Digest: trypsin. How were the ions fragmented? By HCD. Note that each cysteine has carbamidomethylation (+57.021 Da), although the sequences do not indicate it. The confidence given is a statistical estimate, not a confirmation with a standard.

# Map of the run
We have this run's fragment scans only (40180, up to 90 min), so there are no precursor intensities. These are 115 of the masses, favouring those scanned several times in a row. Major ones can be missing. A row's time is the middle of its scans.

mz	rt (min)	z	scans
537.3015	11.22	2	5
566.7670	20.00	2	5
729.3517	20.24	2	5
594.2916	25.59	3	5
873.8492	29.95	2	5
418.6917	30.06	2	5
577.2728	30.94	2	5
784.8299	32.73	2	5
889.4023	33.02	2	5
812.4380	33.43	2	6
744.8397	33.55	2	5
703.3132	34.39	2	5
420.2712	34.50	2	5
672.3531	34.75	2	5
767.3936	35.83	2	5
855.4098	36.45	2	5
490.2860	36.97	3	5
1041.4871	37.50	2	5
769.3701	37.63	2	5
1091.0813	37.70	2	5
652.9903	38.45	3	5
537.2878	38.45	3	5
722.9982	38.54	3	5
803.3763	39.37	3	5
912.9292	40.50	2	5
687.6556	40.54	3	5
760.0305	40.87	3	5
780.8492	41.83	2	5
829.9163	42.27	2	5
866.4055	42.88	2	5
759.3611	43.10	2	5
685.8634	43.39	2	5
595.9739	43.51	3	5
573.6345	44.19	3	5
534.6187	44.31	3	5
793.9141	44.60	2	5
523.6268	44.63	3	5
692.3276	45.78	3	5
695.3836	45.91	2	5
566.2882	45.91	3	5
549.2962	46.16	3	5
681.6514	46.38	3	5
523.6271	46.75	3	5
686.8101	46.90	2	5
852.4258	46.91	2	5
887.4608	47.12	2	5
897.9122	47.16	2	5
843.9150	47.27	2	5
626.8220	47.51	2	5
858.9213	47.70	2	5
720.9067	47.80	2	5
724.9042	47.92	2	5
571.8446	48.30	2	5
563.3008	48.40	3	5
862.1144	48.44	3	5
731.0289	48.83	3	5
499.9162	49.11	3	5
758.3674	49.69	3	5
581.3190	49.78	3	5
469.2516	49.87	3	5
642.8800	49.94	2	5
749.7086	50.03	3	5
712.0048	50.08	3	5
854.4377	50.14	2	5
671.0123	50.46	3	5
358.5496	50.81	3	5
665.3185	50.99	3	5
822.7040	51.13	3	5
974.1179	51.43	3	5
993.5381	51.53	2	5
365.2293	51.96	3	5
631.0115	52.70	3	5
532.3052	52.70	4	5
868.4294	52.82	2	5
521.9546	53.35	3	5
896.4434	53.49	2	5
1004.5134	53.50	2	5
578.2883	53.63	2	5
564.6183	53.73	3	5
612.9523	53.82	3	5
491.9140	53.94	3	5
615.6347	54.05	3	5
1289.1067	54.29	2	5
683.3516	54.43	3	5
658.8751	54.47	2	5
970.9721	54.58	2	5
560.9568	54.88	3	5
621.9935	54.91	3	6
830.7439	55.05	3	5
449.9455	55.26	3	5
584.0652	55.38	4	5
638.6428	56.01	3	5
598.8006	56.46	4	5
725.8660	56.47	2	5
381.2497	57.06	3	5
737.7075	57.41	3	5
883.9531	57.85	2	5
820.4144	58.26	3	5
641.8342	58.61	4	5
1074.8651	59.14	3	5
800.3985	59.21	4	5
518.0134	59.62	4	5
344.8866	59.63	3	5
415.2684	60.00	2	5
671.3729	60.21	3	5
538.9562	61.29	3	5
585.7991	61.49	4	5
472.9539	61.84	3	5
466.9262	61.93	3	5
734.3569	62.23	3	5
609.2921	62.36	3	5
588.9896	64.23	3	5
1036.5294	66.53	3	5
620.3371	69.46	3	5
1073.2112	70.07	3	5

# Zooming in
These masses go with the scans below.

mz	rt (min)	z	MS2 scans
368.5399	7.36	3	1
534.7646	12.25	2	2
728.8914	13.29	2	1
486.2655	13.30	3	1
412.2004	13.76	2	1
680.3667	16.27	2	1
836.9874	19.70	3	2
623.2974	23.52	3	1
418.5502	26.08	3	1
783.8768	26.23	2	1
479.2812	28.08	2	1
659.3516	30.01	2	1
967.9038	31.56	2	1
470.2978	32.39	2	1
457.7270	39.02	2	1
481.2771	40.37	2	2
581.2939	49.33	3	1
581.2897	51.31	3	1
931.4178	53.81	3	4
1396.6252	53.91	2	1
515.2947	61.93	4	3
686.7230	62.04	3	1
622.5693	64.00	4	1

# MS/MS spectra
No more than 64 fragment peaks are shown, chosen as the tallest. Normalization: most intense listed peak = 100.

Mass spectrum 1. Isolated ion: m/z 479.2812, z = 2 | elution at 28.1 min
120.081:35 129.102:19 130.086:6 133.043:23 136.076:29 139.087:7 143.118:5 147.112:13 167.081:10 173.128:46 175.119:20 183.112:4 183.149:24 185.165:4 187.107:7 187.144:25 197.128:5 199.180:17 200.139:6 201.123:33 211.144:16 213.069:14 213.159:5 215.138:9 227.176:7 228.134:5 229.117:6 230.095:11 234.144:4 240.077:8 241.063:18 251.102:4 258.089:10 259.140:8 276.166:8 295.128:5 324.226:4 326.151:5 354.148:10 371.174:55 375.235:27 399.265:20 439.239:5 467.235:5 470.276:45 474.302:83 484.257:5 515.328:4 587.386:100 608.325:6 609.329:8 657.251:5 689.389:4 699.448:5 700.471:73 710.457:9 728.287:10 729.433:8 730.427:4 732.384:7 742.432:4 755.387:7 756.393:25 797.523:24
Fragment annotation:
175.119	y1
276.166	y2
375.235	y3
474.302	y4
587.386	y5
700.471	y6
797.523	y7
399.265	y7(2+)
258.089	b2
371.174	b3
484.257	b4
259.140	y2-NH3
240.077	b2-H2O
133.043	a1
230.095	a2
470.276	p-H2O(2+)
173.128	internal VT-CO
183.112	internal VT-H2O
183.149	internal PI-CO
185.165	internal IV-CO
199.180	internal II-CO
201.123	internal VT
211.144	internal PI
213.159	internal IV
227.176	internal II
324.226	internal PII
Leading candidate: CPIIVVTR - 99%

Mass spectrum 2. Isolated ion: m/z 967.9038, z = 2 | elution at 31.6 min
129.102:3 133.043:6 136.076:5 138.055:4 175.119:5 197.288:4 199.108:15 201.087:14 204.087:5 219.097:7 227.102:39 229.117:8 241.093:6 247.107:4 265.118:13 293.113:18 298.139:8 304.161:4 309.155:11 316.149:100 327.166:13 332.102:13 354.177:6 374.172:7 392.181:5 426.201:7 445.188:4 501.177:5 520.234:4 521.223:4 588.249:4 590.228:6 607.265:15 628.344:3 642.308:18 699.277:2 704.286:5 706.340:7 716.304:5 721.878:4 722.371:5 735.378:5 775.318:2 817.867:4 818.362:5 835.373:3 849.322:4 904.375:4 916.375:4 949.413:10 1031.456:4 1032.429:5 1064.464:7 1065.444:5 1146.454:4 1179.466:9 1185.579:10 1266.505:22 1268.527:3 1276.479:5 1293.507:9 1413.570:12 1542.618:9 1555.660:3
Fragment annotation:
219.097	y2
316.149	y3
642.308	y6
1031.456	y10
332.102	b3
445.188	b4
704.286	b6
775.318	b7
904.375	b8
1032.429	b10
1146.454	b11
1293.507	b12
201.087	y2-H2O
298.139	y3-H2O
426.201	y4-H2O
1276.479	b12-NH3
1555.660	b15-CH4SO
309.155	internal PTQ-H2O
327.166	internal PTQ
133.043	imm. C(cam)
Leading candidate: NGCICVAEGANM(+15.99)PTQPEA - 99%

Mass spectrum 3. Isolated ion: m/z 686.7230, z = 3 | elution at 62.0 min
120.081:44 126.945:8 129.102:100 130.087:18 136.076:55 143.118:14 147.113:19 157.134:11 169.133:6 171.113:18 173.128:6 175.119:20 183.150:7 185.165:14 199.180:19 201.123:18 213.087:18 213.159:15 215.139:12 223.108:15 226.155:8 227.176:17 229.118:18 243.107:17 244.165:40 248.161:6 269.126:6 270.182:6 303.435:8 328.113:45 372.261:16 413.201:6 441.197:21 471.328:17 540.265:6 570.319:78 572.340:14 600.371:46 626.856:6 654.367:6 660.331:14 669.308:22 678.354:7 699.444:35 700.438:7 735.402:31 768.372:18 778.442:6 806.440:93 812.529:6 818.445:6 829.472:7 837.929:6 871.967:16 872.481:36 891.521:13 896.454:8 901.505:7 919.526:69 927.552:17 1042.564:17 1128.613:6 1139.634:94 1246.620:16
Fragment annotation:
147.113	y1
244.165	y2
372.261	y3
471.328	y4
600.371	y5
699.444	y6
812.529	y7
927.552	y8
1139.634	y10
570.319	y10(2+)
626.856	y11(2+)
572.340	b6
735.402	b7
806.440	b8
919.526	b9
1246.620	b12
129.102	y1-H2O
130.087	y1-NH3
226.155	y2-H2O
871.967	y16-NH3(2+)
901.505	b9-H2O
778.442	a8
143.118	internal IG-CO
171.113	internal IG
185.165	internal LV-CO
201.123	internal DL-CO
213.087	internal PD
213.159	internal LV
229.118	internal DL
328.113	internal PDD
441.197	internal LPDD
540.265	internal PDDLV
669.308	internal PDDLVE
136.076	imm. Y
Leading candidate: KIGATTYALPDDLVEVKPK - 99%

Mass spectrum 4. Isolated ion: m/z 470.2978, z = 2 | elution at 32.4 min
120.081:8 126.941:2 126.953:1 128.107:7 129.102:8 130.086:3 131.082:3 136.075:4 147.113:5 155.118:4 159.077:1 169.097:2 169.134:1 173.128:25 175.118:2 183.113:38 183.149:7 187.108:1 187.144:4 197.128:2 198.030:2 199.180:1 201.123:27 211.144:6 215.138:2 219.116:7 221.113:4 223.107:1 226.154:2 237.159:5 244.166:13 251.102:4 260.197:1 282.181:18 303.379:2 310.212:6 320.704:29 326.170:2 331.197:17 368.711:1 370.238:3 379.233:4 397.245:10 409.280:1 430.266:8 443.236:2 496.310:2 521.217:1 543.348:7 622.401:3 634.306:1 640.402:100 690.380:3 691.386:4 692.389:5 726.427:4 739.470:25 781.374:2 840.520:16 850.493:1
Fragment annotation:
147.113	y1
244.166	y2
331.197	y3
430.266	y4
543.348	y5
640.402	y6
320.704	y6(2+)
739.470	y7
370.238	y7(2+)
840.520	y8
201.123	b2
397.245	b4
129.102	y1-H2O
130.086	y1-NH3
226.154	y2-H2O
183.113	b2-H2O
282.181	b3-H2O
379.233	b4-H2O
173.128	a2
169.097	internal VS-H2O
169.134	internal VP-CO
183.149	internal PL-CO
187.108	internal VS
197.128	internal VP
211.144	internal PL
310.212	internal VPL
409.280	internal VPLV
Leading candidate: VTVPLVSPK - 99%

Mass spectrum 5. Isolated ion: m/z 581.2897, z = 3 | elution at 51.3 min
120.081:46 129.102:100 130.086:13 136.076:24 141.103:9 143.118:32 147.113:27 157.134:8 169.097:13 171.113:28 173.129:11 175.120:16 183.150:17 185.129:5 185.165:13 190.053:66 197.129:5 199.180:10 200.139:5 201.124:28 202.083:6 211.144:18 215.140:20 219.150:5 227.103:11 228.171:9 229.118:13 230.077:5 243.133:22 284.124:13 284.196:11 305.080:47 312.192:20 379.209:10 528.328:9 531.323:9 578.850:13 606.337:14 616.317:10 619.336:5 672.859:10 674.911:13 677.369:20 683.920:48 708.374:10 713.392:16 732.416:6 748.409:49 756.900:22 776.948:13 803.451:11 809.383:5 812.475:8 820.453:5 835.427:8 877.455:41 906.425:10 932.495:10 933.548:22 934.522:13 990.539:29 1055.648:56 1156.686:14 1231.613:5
Fragment annotation:
147.113	y1
1231.613	y10
616.317	y10(2+)
672.859	y11(2+)
708.374	y12(2+)
756.900	y13(2+)
230.077	b2
129.102	y1-H2O
130.086	y1-NH3
202.083	a2
120.081	imm. F
136.076	imm. Y
Leading candidate: NDPALFEKYSTLSEK - 90%

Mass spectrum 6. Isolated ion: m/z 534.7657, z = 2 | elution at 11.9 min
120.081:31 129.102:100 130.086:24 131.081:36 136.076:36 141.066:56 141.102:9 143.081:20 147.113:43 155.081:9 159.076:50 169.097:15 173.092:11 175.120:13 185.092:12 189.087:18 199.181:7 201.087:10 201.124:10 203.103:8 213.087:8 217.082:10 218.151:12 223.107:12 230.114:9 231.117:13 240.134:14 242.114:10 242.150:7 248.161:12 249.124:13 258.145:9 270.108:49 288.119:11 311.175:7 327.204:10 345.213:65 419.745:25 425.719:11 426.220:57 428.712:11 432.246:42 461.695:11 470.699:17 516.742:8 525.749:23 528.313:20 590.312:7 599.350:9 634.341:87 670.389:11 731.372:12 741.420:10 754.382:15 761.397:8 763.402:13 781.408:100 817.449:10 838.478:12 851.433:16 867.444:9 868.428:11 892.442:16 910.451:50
Fragment annotation:
147.113	y1
248.161	y2
345.213	y3
432.246	y4
634.341	y6
781.408	y7
910.451	y8
159.076	b2
288.119	b3
129.102	y1-H2O
130.086	y1-NH3
327.204	y3-H2O
258.145	y5-H2O(2+)
763.402	y7-H2O
892.442	y8-H2O
141.066	b2-H2O
270.108	b3-H2O
131.081	a2
185.092	internal SP
189.087	internal TS
203.103	internal TT
249.124	internal FT
120.081	imm. F
Leading candidate: GTEFTTSPTK - 99%

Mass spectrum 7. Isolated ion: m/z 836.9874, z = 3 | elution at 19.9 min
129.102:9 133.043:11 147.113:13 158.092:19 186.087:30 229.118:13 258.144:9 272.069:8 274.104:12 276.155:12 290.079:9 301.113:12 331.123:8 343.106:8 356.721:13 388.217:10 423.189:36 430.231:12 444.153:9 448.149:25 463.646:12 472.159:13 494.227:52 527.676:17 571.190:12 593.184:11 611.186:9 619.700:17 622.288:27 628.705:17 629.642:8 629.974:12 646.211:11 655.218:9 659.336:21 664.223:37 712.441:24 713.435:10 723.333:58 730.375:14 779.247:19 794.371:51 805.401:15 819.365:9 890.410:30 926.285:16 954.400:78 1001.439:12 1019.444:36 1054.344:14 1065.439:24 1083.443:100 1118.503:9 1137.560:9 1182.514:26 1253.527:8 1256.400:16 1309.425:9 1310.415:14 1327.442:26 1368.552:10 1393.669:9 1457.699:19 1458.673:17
Fragment annotation:
147.113	y1
276.155	y2
423.189	y3
494.227	y4
622.288	y5
723.333	y6
794.371	y7
954.400	y8
1083.443	y9
1182.514	y10
186.087	b2
301.113	b3
926.285	b8
1054.344	b9
1256.400	b11
1327.442	b12
129.102	y1-H2O
258.144	y2-H2O
430.231	y4-CH4SO
659.336	y6-CH4SO
730.375	y7-CH4SO
1019.444	y9-CH4SO
1065.439	y9-H2O
1309.425	b12-H2O
1310.415	b12-NH3
158.092	a2
229.118	internal VE
272.069	internal EC-H2O
274.104	internal SDA
290.079	internal EC
331.123	internal QSD
133.043	imm. C(cam)
Leading candidate: NADMSEDM(+31.99)QSDAVECATQAM(+15.99)EK - 55% or NADM(+31.99)SEDMQSDAVECATQAM(+15.99)EK - 30%

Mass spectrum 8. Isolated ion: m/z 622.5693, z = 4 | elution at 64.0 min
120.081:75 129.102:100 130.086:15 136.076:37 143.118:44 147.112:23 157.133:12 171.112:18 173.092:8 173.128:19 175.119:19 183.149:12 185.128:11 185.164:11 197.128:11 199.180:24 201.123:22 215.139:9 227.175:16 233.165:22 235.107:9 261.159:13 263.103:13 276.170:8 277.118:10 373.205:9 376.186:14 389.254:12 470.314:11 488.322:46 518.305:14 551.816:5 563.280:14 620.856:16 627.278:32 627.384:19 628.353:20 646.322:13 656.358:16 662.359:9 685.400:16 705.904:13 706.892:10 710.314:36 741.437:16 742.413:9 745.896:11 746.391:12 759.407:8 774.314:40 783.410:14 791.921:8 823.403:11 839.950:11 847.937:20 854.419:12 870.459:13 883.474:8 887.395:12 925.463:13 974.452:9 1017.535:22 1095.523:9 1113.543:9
Fragment annotation:
147.112	y1
627.278	y5
774.314	y6
887.395	y7
261.159	b2
389.254	b3
488.322	b4
706.892	b13(2+)
129.102	y1-H2O
130.086	y1-NH3
277.118	y4-NH3(2+)
563.280	y5-CH4SO
710.314	y6-CH4SO
823.403	y7-CH4SO
470.314	b4-H2O
791.921	b15-H2O(2+)
233.165	a2
373.205	internal LATS
120.081	imm. F
Leading candidate: LFKVPADEKEALATSLM(+15.99)GM(+15.99)FEK - 90%

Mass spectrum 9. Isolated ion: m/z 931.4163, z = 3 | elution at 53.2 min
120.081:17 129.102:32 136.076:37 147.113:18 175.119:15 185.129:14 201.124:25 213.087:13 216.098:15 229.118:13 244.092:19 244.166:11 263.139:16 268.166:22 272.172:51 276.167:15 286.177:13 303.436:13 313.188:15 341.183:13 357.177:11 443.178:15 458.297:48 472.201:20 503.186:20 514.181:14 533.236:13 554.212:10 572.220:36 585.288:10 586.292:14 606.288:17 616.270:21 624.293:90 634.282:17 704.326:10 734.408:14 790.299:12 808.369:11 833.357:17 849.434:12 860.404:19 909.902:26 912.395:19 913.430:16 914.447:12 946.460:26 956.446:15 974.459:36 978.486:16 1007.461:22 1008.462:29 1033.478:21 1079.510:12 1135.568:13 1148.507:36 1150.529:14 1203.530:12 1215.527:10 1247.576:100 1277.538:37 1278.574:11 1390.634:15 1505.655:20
Fragment annotation:
147.113	y1
458.297	y4
734.408	y6
849.434	y7
978.486	y8
1150.529	y10
1247.576	y11
624.293	y11(2+)
1505.655	y13
909.902	y16(2+)
244.092	b3
634.282	b7
974.459	b11
129.102	y1-H2O
503.186	b6-H2O
616.270	b7-H2O
956.446	b11-H2O
216.098	a3
606.288	a7
946.460	a11
213.087	internal PD
268.166	internal GLP
341.183	internal PSGV
443.178	internal PDTE
514.181	internal PGDED
572.220	internal PDTEE
120.081	imm. F
136.076	imm. Y
Leading candidate: EGGYGGLPSGVPDTEEPGDEDFEPTIK - 90%

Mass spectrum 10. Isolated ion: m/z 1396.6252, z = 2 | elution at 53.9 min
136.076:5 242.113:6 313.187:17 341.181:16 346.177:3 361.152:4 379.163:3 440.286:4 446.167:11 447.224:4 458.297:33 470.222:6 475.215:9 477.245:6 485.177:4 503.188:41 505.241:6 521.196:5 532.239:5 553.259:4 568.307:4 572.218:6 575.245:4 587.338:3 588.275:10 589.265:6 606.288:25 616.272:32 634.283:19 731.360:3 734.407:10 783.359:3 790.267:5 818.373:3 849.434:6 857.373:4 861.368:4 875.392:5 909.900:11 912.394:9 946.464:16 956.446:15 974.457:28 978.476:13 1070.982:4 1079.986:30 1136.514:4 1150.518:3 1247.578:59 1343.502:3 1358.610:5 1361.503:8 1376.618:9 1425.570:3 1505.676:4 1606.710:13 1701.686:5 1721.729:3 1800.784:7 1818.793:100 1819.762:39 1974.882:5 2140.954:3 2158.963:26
The same neutral mass as scan 9, at another charge. Recurring here: scan 9's y4, y6, y7, y8, y10, y11, y13 and y16(2+).
Fragment annotation:
458.297	y4
587.338	y5
734.407	y6
849.434	y7
978.476	y8
1150.518	y10
1247.578	y11
1376.618	y12
1505.676	y13
1606.710	y14
1721.729	y15
861.368	y15(2+)
1818.793	y16
909.900	y16(2+)
1974.882	y18
2158.963	y20
1079.986	y20(2+)
521.196	b6
634.283	b7
818.373	b9
875.392	b10
974.457	b11
440.286	y4-H2O
1358.610	y12-H2O
1800.784	y16-H2O
2140.954	y20-H2O
1070.982	y20-H2O(2+)
446.167	b5-H2O
503.188	b6-H2O
616.272	b7-H2O
857.373	b10-H2O
956.446	b11-H2O
606.288	a7
946.464	a11
242.113	internal PSG
341.181	internal PSGV
475.215	internal FEPT
553.259	internal PSGVPD
572.218	internal PDTEE
136.076	imm. Y
Leading candidate: EGGYGGLPSGVPDTEEPGDEDFEPTIK - 99%

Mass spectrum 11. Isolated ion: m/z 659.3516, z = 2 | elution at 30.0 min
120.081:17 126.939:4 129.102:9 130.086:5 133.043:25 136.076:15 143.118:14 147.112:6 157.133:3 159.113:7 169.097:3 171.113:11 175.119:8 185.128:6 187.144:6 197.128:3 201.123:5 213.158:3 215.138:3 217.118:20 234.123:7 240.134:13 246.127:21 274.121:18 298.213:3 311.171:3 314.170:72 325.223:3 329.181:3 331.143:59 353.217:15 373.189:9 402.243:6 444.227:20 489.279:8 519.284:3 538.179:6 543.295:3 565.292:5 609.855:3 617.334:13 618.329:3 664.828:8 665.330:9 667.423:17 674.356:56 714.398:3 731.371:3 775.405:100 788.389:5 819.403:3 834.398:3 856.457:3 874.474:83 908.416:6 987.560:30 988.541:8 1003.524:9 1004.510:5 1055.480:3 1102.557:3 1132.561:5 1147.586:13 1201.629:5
Fragment annotation:
175.119	y1
402.243	y4
489.279	y5
617.334	y7
674.356	y8
775.405	y9
874.474	y10
987.560	y11
1147.586	y12
171.113	b2
331.143	b3
444.227	b4
543.295	b5
856.457	y10-H2O
565.292	y12-H2O(2+)
143.118	a2
201.123	internal VT
213.158	internal IV
246.127	internal CI-CO
274.121	internal CI
329.181	internal ASGL
373.189	internal VCI
133.043	imm. C(cam)
Leading candidate: AVCIVTGGASGLGR - 99%

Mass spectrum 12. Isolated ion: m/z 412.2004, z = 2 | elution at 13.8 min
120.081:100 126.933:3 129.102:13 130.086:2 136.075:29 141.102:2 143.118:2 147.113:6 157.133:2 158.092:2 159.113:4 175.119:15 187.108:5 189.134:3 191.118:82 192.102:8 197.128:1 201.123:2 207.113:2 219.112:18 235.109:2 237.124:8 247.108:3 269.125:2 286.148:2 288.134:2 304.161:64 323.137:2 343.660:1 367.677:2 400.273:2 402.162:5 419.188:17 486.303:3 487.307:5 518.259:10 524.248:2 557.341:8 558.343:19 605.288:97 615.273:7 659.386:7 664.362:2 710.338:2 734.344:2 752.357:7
Fragment annotation:
175.119	y1
304.161	y2
419.188	y3
518.259	y4
605.288	y5
752.357	y6
219.112	b2
158.092	y1-NH3
286.148	y2-H2O
402.162	y3-NH3
734.344	y6-H2O
367.677	y6-H2O(2+)
288.134	b3-H2O
191.118	a2
159.113	internal SV-CO
187.108	internal SV
207.113	internal FS-CO
235.109	internal FS
120.081	imm. F
Leading candidate: AFSVDER - 99%

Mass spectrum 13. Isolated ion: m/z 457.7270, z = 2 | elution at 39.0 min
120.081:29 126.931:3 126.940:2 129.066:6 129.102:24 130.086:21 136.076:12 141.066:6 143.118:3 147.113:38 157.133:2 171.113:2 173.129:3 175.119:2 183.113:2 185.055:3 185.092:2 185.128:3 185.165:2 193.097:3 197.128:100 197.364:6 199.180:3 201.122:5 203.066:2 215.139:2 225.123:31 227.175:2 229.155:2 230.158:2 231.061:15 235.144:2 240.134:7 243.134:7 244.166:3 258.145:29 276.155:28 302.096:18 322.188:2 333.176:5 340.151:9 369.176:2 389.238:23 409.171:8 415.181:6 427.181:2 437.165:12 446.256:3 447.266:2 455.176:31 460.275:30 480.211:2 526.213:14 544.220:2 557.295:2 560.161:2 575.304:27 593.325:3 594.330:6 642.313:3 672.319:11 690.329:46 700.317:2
Fragment annotation:
147.113	y1
276.155	y2
389.238	y3
460.275	y4
575.304	y5
690.329	y6
225.123	b2
340.151	b3
455.176	b4
526.213	b5
129.102	y1-H2O
130.086	y1-NH3
258.145	y2-H2O
557.295	y5-H2O
672.319	y6-H2O
437.165	b4-H2O
197.128	a2
427.181	a4
157.133	internal AL-CO
185.128	internal AL
203.066	internal DD-CO
215.139	internal LE-CO
231.061	internal DD
243.134	internal LE
302.096	internal DDA
415.181	internal LDDA
Leading candidate: (-17.03)-QLDDALEK - 99%

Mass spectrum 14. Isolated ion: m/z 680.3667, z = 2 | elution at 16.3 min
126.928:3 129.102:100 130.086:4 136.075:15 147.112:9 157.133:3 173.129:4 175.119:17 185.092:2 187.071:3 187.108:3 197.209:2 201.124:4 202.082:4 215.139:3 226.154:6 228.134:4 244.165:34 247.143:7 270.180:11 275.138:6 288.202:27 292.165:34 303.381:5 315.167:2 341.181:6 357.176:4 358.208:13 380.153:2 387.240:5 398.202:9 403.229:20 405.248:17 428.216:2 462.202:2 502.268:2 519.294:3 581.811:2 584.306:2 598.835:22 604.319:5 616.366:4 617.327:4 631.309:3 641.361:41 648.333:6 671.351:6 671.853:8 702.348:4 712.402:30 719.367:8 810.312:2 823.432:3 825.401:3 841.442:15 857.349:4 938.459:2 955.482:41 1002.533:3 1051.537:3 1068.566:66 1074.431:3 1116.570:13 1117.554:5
Fragment annotation:
147.112	y1
244.165	y2
358.208	y3
641.361	y6
712.402	y7
841.442	y8
955.482	y9
1068.566	y10
598.835	y11(2+)
292.165	b2
405.248	b3
519.294	b4
648.333	b5
719.367	b6
1002.533	b9
1116.570	b10
129.102	y1-H2O
130.086	y1-NH3
226.154	y2-H2O
341.181	y3-NH3
823.432	y8-H2O
938.459	y9-NH3
1051.537	y10-NH3
275.138	b2-NH3
387.240	b3-H2O
502.268	b4-NH3
631.309	b5-NH3
702.348	b6-NH3
671.853	p-NH3(2+)
185.092	internal PS
187.108	internal SV
228.134	internal LN
357.176	internal LNE
398.202	internal PSVN
428.216	internal LNEA
136.075	imm. Y
Leading candidate: YKLNEAPSVNPK - 99%

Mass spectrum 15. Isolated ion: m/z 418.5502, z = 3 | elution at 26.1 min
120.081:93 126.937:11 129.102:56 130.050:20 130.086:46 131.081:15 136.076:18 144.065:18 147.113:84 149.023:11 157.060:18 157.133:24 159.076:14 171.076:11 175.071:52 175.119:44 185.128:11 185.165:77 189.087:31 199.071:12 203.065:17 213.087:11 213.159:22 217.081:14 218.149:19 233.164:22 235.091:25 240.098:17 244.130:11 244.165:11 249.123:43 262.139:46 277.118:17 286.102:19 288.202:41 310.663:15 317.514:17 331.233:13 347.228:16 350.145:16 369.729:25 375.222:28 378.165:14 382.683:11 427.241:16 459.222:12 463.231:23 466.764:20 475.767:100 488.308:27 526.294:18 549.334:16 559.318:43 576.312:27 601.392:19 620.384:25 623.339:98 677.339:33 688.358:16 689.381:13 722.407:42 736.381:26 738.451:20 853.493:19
Fragment annotation:
147.113	y1
262.139	y2
375.222	y3
488.308	y4
601.392	y5
738.451	y6
369.729	y6(2+)
427.241	y7(2+)
475.767	y8(2+)
317.514	y8(3+)
526.294	y9(2+)
203.065	b2
129.102	y1-H2O
130.086	y1-NH3
244.130	y2-H2O
466.764	y8-H2O(2+)
286.102	b3-H2O
175.071	a2
350.145	internal PDH
463.231	internal PDHL
576.312	internal PDHLI
Leading candidate: DSTPDHLIIDK - 99%

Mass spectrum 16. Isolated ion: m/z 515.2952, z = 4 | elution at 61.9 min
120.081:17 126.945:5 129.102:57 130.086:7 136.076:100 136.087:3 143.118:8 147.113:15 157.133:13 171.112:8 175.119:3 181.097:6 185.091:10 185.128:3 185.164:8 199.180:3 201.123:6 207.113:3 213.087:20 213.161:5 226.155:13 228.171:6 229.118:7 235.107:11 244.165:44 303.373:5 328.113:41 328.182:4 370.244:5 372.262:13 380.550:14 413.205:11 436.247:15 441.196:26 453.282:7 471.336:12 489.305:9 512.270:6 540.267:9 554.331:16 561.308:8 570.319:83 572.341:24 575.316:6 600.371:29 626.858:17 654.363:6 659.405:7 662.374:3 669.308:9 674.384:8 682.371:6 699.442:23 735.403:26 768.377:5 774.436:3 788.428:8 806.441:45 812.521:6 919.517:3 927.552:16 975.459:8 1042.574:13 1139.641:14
Same neutral mass as scan 3, at another charge and at about the same time. Shared peaks include that scan's y4, y5, y6, y7, y8, y10, y10(2+) and y11(2+).
Fragment annotation:
147.113	y1
244.165	y2
372.262	y3
471.336	y4
600.371	y5
699.442	y6
812.521	y7
927.552	y8
1042.574	y9
1139.641	y10
570.319	y10(2+)
380.550	y10(3+)
626.858	y11(2+)
662.374	y12(2+)
370.244	b4
572.341	b6
735.403	b7
806.441	b8
919.517	b9
129.102	y1-H2O
130.086	y1-NH3
226.155	y2-H2O
561.308	y10-H2O(2+)
453.282	b5-H2O
554.331	b6-H2O
788.428	b8-H2O
143.118	internal IG-CO
157.133	internal AL-CO
171.112	internal IG
185.091	internal PD-CO
185.128	internal AL
185.164	internal LV-CO
201.123	internal DL-CO
207.113	internal YA-CO
213.087	internal PD
213.161	internal LV
228.171	internal VK
229.118	internal DL
235.107	internal YA
328.113	internal PDD
441.196	internal LPDD
540.267	internal PDDLV
669.308	internal PDDLVE
136.076	imm. Y
Leading candidate: KIGATTYALPDDLVEVKPK - 99%

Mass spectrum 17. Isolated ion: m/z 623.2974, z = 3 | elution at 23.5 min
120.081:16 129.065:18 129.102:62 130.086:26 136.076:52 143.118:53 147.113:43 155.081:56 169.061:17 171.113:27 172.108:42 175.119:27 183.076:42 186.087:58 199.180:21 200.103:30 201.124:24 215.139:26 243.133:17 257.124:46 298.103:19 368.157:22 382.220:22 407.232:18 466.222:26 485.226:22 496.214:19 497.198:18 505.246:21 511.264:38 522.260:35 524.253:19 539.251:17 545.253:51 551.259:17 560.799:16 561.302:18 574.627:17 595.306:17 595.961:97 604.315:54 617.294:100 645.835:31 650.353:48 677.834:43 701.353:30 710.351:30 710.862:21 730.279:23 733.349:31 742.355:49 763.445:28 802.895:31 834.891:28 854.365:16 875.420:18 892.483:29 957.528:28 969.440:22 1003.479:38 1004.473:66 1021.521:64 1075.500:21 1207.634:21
Fragment annotation:
147.113	y1
407.232	y3
522.260	y4
650.353	y5
763.445	y6
382.220	y6(2+)
892.483	y7
1021.521	y8
511.264	y8(2+)
560.799	y9(2+)
1207.634	y10
604.315	y10(2+)
677.834	y11(2+)
742.355	y12(2+)
834.891	y14(2+)
200.103	b2
257.124	b3
129.102	y1-H2O
130.086	y1-NH3
957.528	y8-CH4SO
595.306	y10-H2O(2+)
645.835	y11-CH4SO(2+)
710.351	y12-CH4SO(2+)
733.349	y12-H2O(2+)
802.895	y14-CH4SO(2+)
183.076	b2-NH3
368.157	b4-NH3
496.214	b5-H2O
497.198	b5-NH3
730.279	b7-H2O
172.108	a2
617.294	p-H2O(3+)
129.065	internal AG
186.087	internal GQ
215.139	internal EI-CO
243.133	internal EI
561.302	y9(2+) M+1
Leading candidate: QAGQEM(+15.99)SVEEIKDM(+15.99)IK - 99%

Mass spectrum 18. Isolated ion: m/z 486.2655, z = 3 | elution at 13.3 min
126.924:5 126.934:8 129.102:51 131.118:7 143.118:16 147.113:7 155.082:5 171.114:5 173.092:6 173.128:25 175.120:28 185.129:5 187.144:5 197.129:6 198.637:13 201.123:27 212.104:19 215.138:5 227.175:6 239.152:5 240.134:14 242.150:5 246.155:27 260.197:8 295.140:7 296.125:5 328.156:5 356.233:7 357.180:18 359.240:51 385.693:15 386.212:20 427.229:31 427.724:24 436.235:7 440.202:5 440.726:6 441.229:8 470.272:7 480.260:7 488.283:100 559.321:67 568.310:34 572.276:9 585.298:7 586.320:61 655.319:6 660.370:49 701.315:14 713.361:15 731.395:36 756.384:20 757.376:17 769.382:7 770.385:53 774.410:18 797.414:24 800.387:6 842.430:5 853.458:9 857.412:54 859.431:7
Fragment annotation:
175.120	y1
246.155	y2
359.240	y3
488.283	y4
559.321	y5
660.370	y6
774.410	y7
436.235	y8(2+)
356.233	b3
586.320	b5
797.414	b7
470.272	y4-H2O
757.376	y7-NH3
853.458	y8-H2O
427.229	y8-H2O(2+)
427.724	y8-NH3(2+)
239.152	b2-H2O
240.134	b2-NH3
568.310	b5-H2O
440.726	b8-H2O(2+)
480.260	p-H2O(3+)
155.082	internal TA-H2O
173.092	internal TA
185.129	internal LA
212.104	internal PN
357.180	internal QVE
Leading candidate: KQVETPNTAELAR - 99%

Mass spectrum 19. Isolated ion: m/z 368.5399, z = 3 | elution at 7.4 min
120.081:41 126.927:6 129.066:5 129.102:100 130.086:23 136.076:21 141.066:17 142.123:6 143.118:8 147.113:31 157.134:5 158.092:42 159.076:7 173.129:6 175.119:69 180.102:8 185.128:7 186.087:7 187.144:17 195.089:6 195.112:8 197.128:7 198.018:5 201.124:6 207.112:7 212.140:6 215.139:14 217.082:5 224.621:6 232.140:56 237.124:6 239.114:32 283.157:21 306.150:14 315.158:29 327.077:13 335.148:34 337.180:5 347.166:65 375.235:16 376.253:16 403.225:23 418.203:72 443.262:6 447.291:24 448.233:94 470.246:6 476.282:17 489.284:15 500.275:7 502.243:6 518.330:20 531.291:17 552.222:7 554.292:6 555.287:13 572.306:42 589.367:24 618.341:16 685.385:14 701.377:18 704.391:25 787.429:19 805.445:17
Fragment annotation:
147.113	y1
376.253	y3
447.291	y4
518.330	y5
589.367	y6
704.391	y7
805.445	y8
403.225	y8(2+)
186.087	b2
129.102	y1-H2O
130.086	y1-NH3
787.429	y8-H2O
470.246	b10-H2O(2+)
158.092	a2
Leading candidate: NALTDAAATKK - 99%

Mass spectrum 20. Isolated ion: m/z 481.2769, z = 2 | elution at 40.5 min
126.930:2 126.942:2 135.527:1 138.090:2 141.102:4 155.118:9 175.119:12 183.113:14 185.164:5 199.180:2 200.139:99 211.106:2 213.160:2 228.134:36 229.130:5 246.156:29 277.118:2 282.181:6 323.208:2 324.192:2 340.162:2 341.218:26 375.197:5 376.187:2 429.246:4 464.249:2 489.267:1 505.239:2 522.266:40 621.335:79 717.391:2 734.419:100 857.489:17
Fragment annotation:
175.119	y1
246.156	y2
375.197	y3
522.266	y4
621.335	y5
734.419	y6
228.134	b2
341.218	b3
229.130	y2-NH3
505.239	y4-NH3
717.391	y6-NH3
211.106	b2-NH3
323.208	b3-H2O
324.192	b3-NH3
200.139	a2
185.164	internal LV-CO
213.160	internal LV
277.118	internal FE
376.187	internal VFE
489.267	internal LVFE
Leading candidate: NLLVFEAR - 98%

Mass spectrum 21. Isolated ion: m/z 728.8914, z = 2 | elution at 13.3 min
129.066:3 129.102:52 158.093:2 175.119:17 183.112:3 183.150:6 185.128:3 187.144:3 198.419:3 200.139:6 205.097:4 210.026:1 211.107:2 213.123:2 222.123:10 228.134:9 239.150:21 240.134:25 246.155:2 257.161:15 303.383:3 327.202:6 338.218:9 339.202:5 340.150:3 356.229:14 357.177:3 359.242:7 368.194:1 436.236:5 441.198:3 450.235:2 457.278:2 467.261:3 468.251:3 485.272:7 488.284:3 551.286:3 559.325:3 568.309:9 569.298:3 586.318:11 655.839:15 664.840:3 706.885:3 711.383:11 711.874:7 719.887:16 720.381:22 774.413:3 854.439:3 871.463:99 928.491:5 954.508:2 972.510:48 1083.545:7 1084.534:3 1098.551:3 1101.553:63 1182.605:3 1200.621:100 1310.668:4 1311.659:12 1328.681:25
The same neutral mass as scan 18, in a different charge state and at about the same time. Recurring here: that scan's b5, y1, y2, y3, y4, y5, y7 and y8(2+).
Fragment annotation:
175.119	y1
246.155	y2
359.242	y3
488.284	y4
559.325	y5
774.413	y7
871.463	y8
436.236	y8(2+)
972.510	y9
1101.553	y10
551.286	y10(2+)
1200.621	y11
1328.681	y12
664.840	y12(2+)
257.161	b2
356.229	b3
485.272	b4
586.318	b5
1098.551	b10
158.093	y1-NH3
854.439	y8-NH3
954.508	y9-H2O
1083.545	y10-H2O
1084.534	y10-NH3
1182.605	y11-H2O
1310.668	y12-H2O
1311.659	y12-NH3
655.839	y12-H2O(2+)
239.150	b2-H2O
240.134	b2-NH3
338.218	b3-H2O
339.202	b3-NH3
467.261	b4-H2O
468.251	b4-NH3
568.309	b5-H2O
569.298	b5-NH3
457.278	a4
719.887	p-H2O(2+)
720.381	p-NH3(2+)
185.128	internal LA
200.139	internal QV-CO
228.134	internal QV
357.177	internal QVE
Leading candidate: KQVETPNTAELAR - 99%

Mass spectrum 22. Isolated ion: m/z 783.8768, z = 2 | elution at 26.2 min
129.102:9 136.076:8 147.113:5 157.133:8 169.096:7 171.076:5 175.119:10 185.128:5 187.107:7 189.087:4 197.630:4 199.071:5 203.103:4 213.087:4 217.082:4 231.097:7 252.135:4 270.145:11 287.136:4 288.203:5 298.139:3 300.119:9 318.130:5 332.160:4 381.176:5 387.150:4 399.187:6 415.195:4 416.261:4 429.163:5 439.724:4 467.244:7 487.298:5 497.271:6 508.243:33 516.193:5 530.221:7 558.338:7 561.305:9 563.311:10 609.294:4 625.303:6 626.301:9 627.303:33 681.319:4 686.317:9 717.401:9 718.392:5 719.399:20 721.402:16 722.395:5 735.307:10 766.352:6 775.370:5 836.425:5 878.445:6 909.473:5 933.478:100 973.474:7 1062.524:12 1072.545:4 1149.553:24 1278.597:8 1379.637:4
Fragment annotation:
175.119	y1
288.203	y2
416.261	y3
487.298	y4
558.338	y5
721.402	y6
836.425	y7
933.478	y8
467.244	y8(2+)
1062.524	y9
1149.553	y10
1278.597	y11
1379.637	y12
187.107	b2
681.319	y12-H2O(2+)
169.096	b2-H2O
270.145	b3-H2O
399.187	b4-H2O
171.076	internal ST-H2O
189.087	internal ST
199.071	internal ES-H2O
203.103	internal TE-CO
213.087	internal PD
217.082	internal ES
231.097	internal TE
300.119	internal STE-H2O
318.130	internal STE
429.163	internal SEPD
136.076	imm. Y
Leading candidate: VSTESEPDYAAQLR isolated at M+1 - 99%

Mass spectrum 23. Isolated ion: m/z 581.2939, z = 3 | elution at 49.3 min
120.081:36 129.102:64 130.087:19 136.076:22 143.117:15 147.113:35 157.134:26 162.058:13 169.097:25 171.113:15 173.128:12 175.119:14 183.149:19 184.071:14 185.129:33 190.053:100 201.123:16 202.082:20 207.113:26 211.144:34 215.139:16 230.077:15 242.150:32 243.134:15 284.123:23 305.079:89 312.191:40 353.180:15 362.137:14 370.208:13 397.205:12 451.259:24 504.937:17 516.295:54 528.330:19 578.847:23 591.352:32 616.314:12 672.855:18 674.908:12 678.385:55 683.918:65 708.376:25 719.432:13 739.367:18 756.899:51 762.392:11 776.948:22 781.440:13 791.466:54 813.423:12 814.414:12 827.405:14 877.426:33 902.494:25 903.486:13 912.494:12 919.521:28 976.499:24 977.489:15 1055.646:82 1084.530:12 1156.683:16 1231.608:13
The same precursor as scan 5, but 2 min earlier. Shared peaks include that scan's b2, y1, y10, y10(2+), y11(2+), y12(2+) and y13(2+).
Fragment annotation:
147.113	y1
1231.608	y10
616.314	y10(2+)
672.855	y11(2+)
708.376	y12(2+)
756.899	y13(2+)
504.937	y13(3+)
814.414	y14(2+)
230.077	b2
129.102	y1-H2O
130.087	y1-NH3
202.082	a2
120.081	imm. F
136.076	imm. Y
Leading candidate: NDPALFEKYSTLSEK - 99%

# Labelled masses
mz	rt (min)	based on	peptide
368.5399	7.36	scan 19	NALTDAAATKK
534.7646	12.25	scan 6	GTEFTTSPTK
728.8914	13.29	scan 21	KQVETPNTAELAR
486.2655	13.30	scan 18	KQVETPNTAELAR
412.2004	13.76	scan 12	AFSVDER
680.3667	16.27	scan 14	YKLNEAPSVNPK
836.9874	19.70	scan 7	NADMSEDM(+31.99)QSDAVECATQAM(+15.99)EK (site uncertain)
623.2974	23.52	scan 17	QAGQEM(+15.99)SVEEIKDM(+15.99)IK
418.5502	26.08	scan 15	DSTPDHLIIDK
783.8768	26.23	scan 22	VSTESEPDYAAQLR isolated at M+1
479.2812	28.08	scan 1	CPIIVVTR
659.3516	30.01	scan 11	AVCIVTGGASGLGR
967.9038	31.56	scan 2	NGCICVAEGANM(+15.99)PTQPEA
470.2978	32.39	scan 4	VTVPLVSPK
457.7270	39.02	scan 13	(-17.03)-QLDDALEK
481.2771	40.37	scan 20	NLLVFEAR
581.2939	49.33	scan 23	NDPALFEKYSTLSEK
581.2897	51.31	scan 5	NDPALFEKYSTLSEK
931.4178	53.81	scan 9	EGGYGGLPSGVPDTEEPGDEDFEPTIK
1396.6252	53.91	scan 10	EGGYGGLPSGVPDTEEPGDEDFEPTIK
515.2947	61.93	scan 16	KIGATTYALPDDLVEVKPK
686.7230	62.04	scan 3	KIGATTYALPDDLVEVKPK
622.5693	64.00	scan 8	LFKVPADEKEALATSLM(+15.99)GM(+15.99)FEK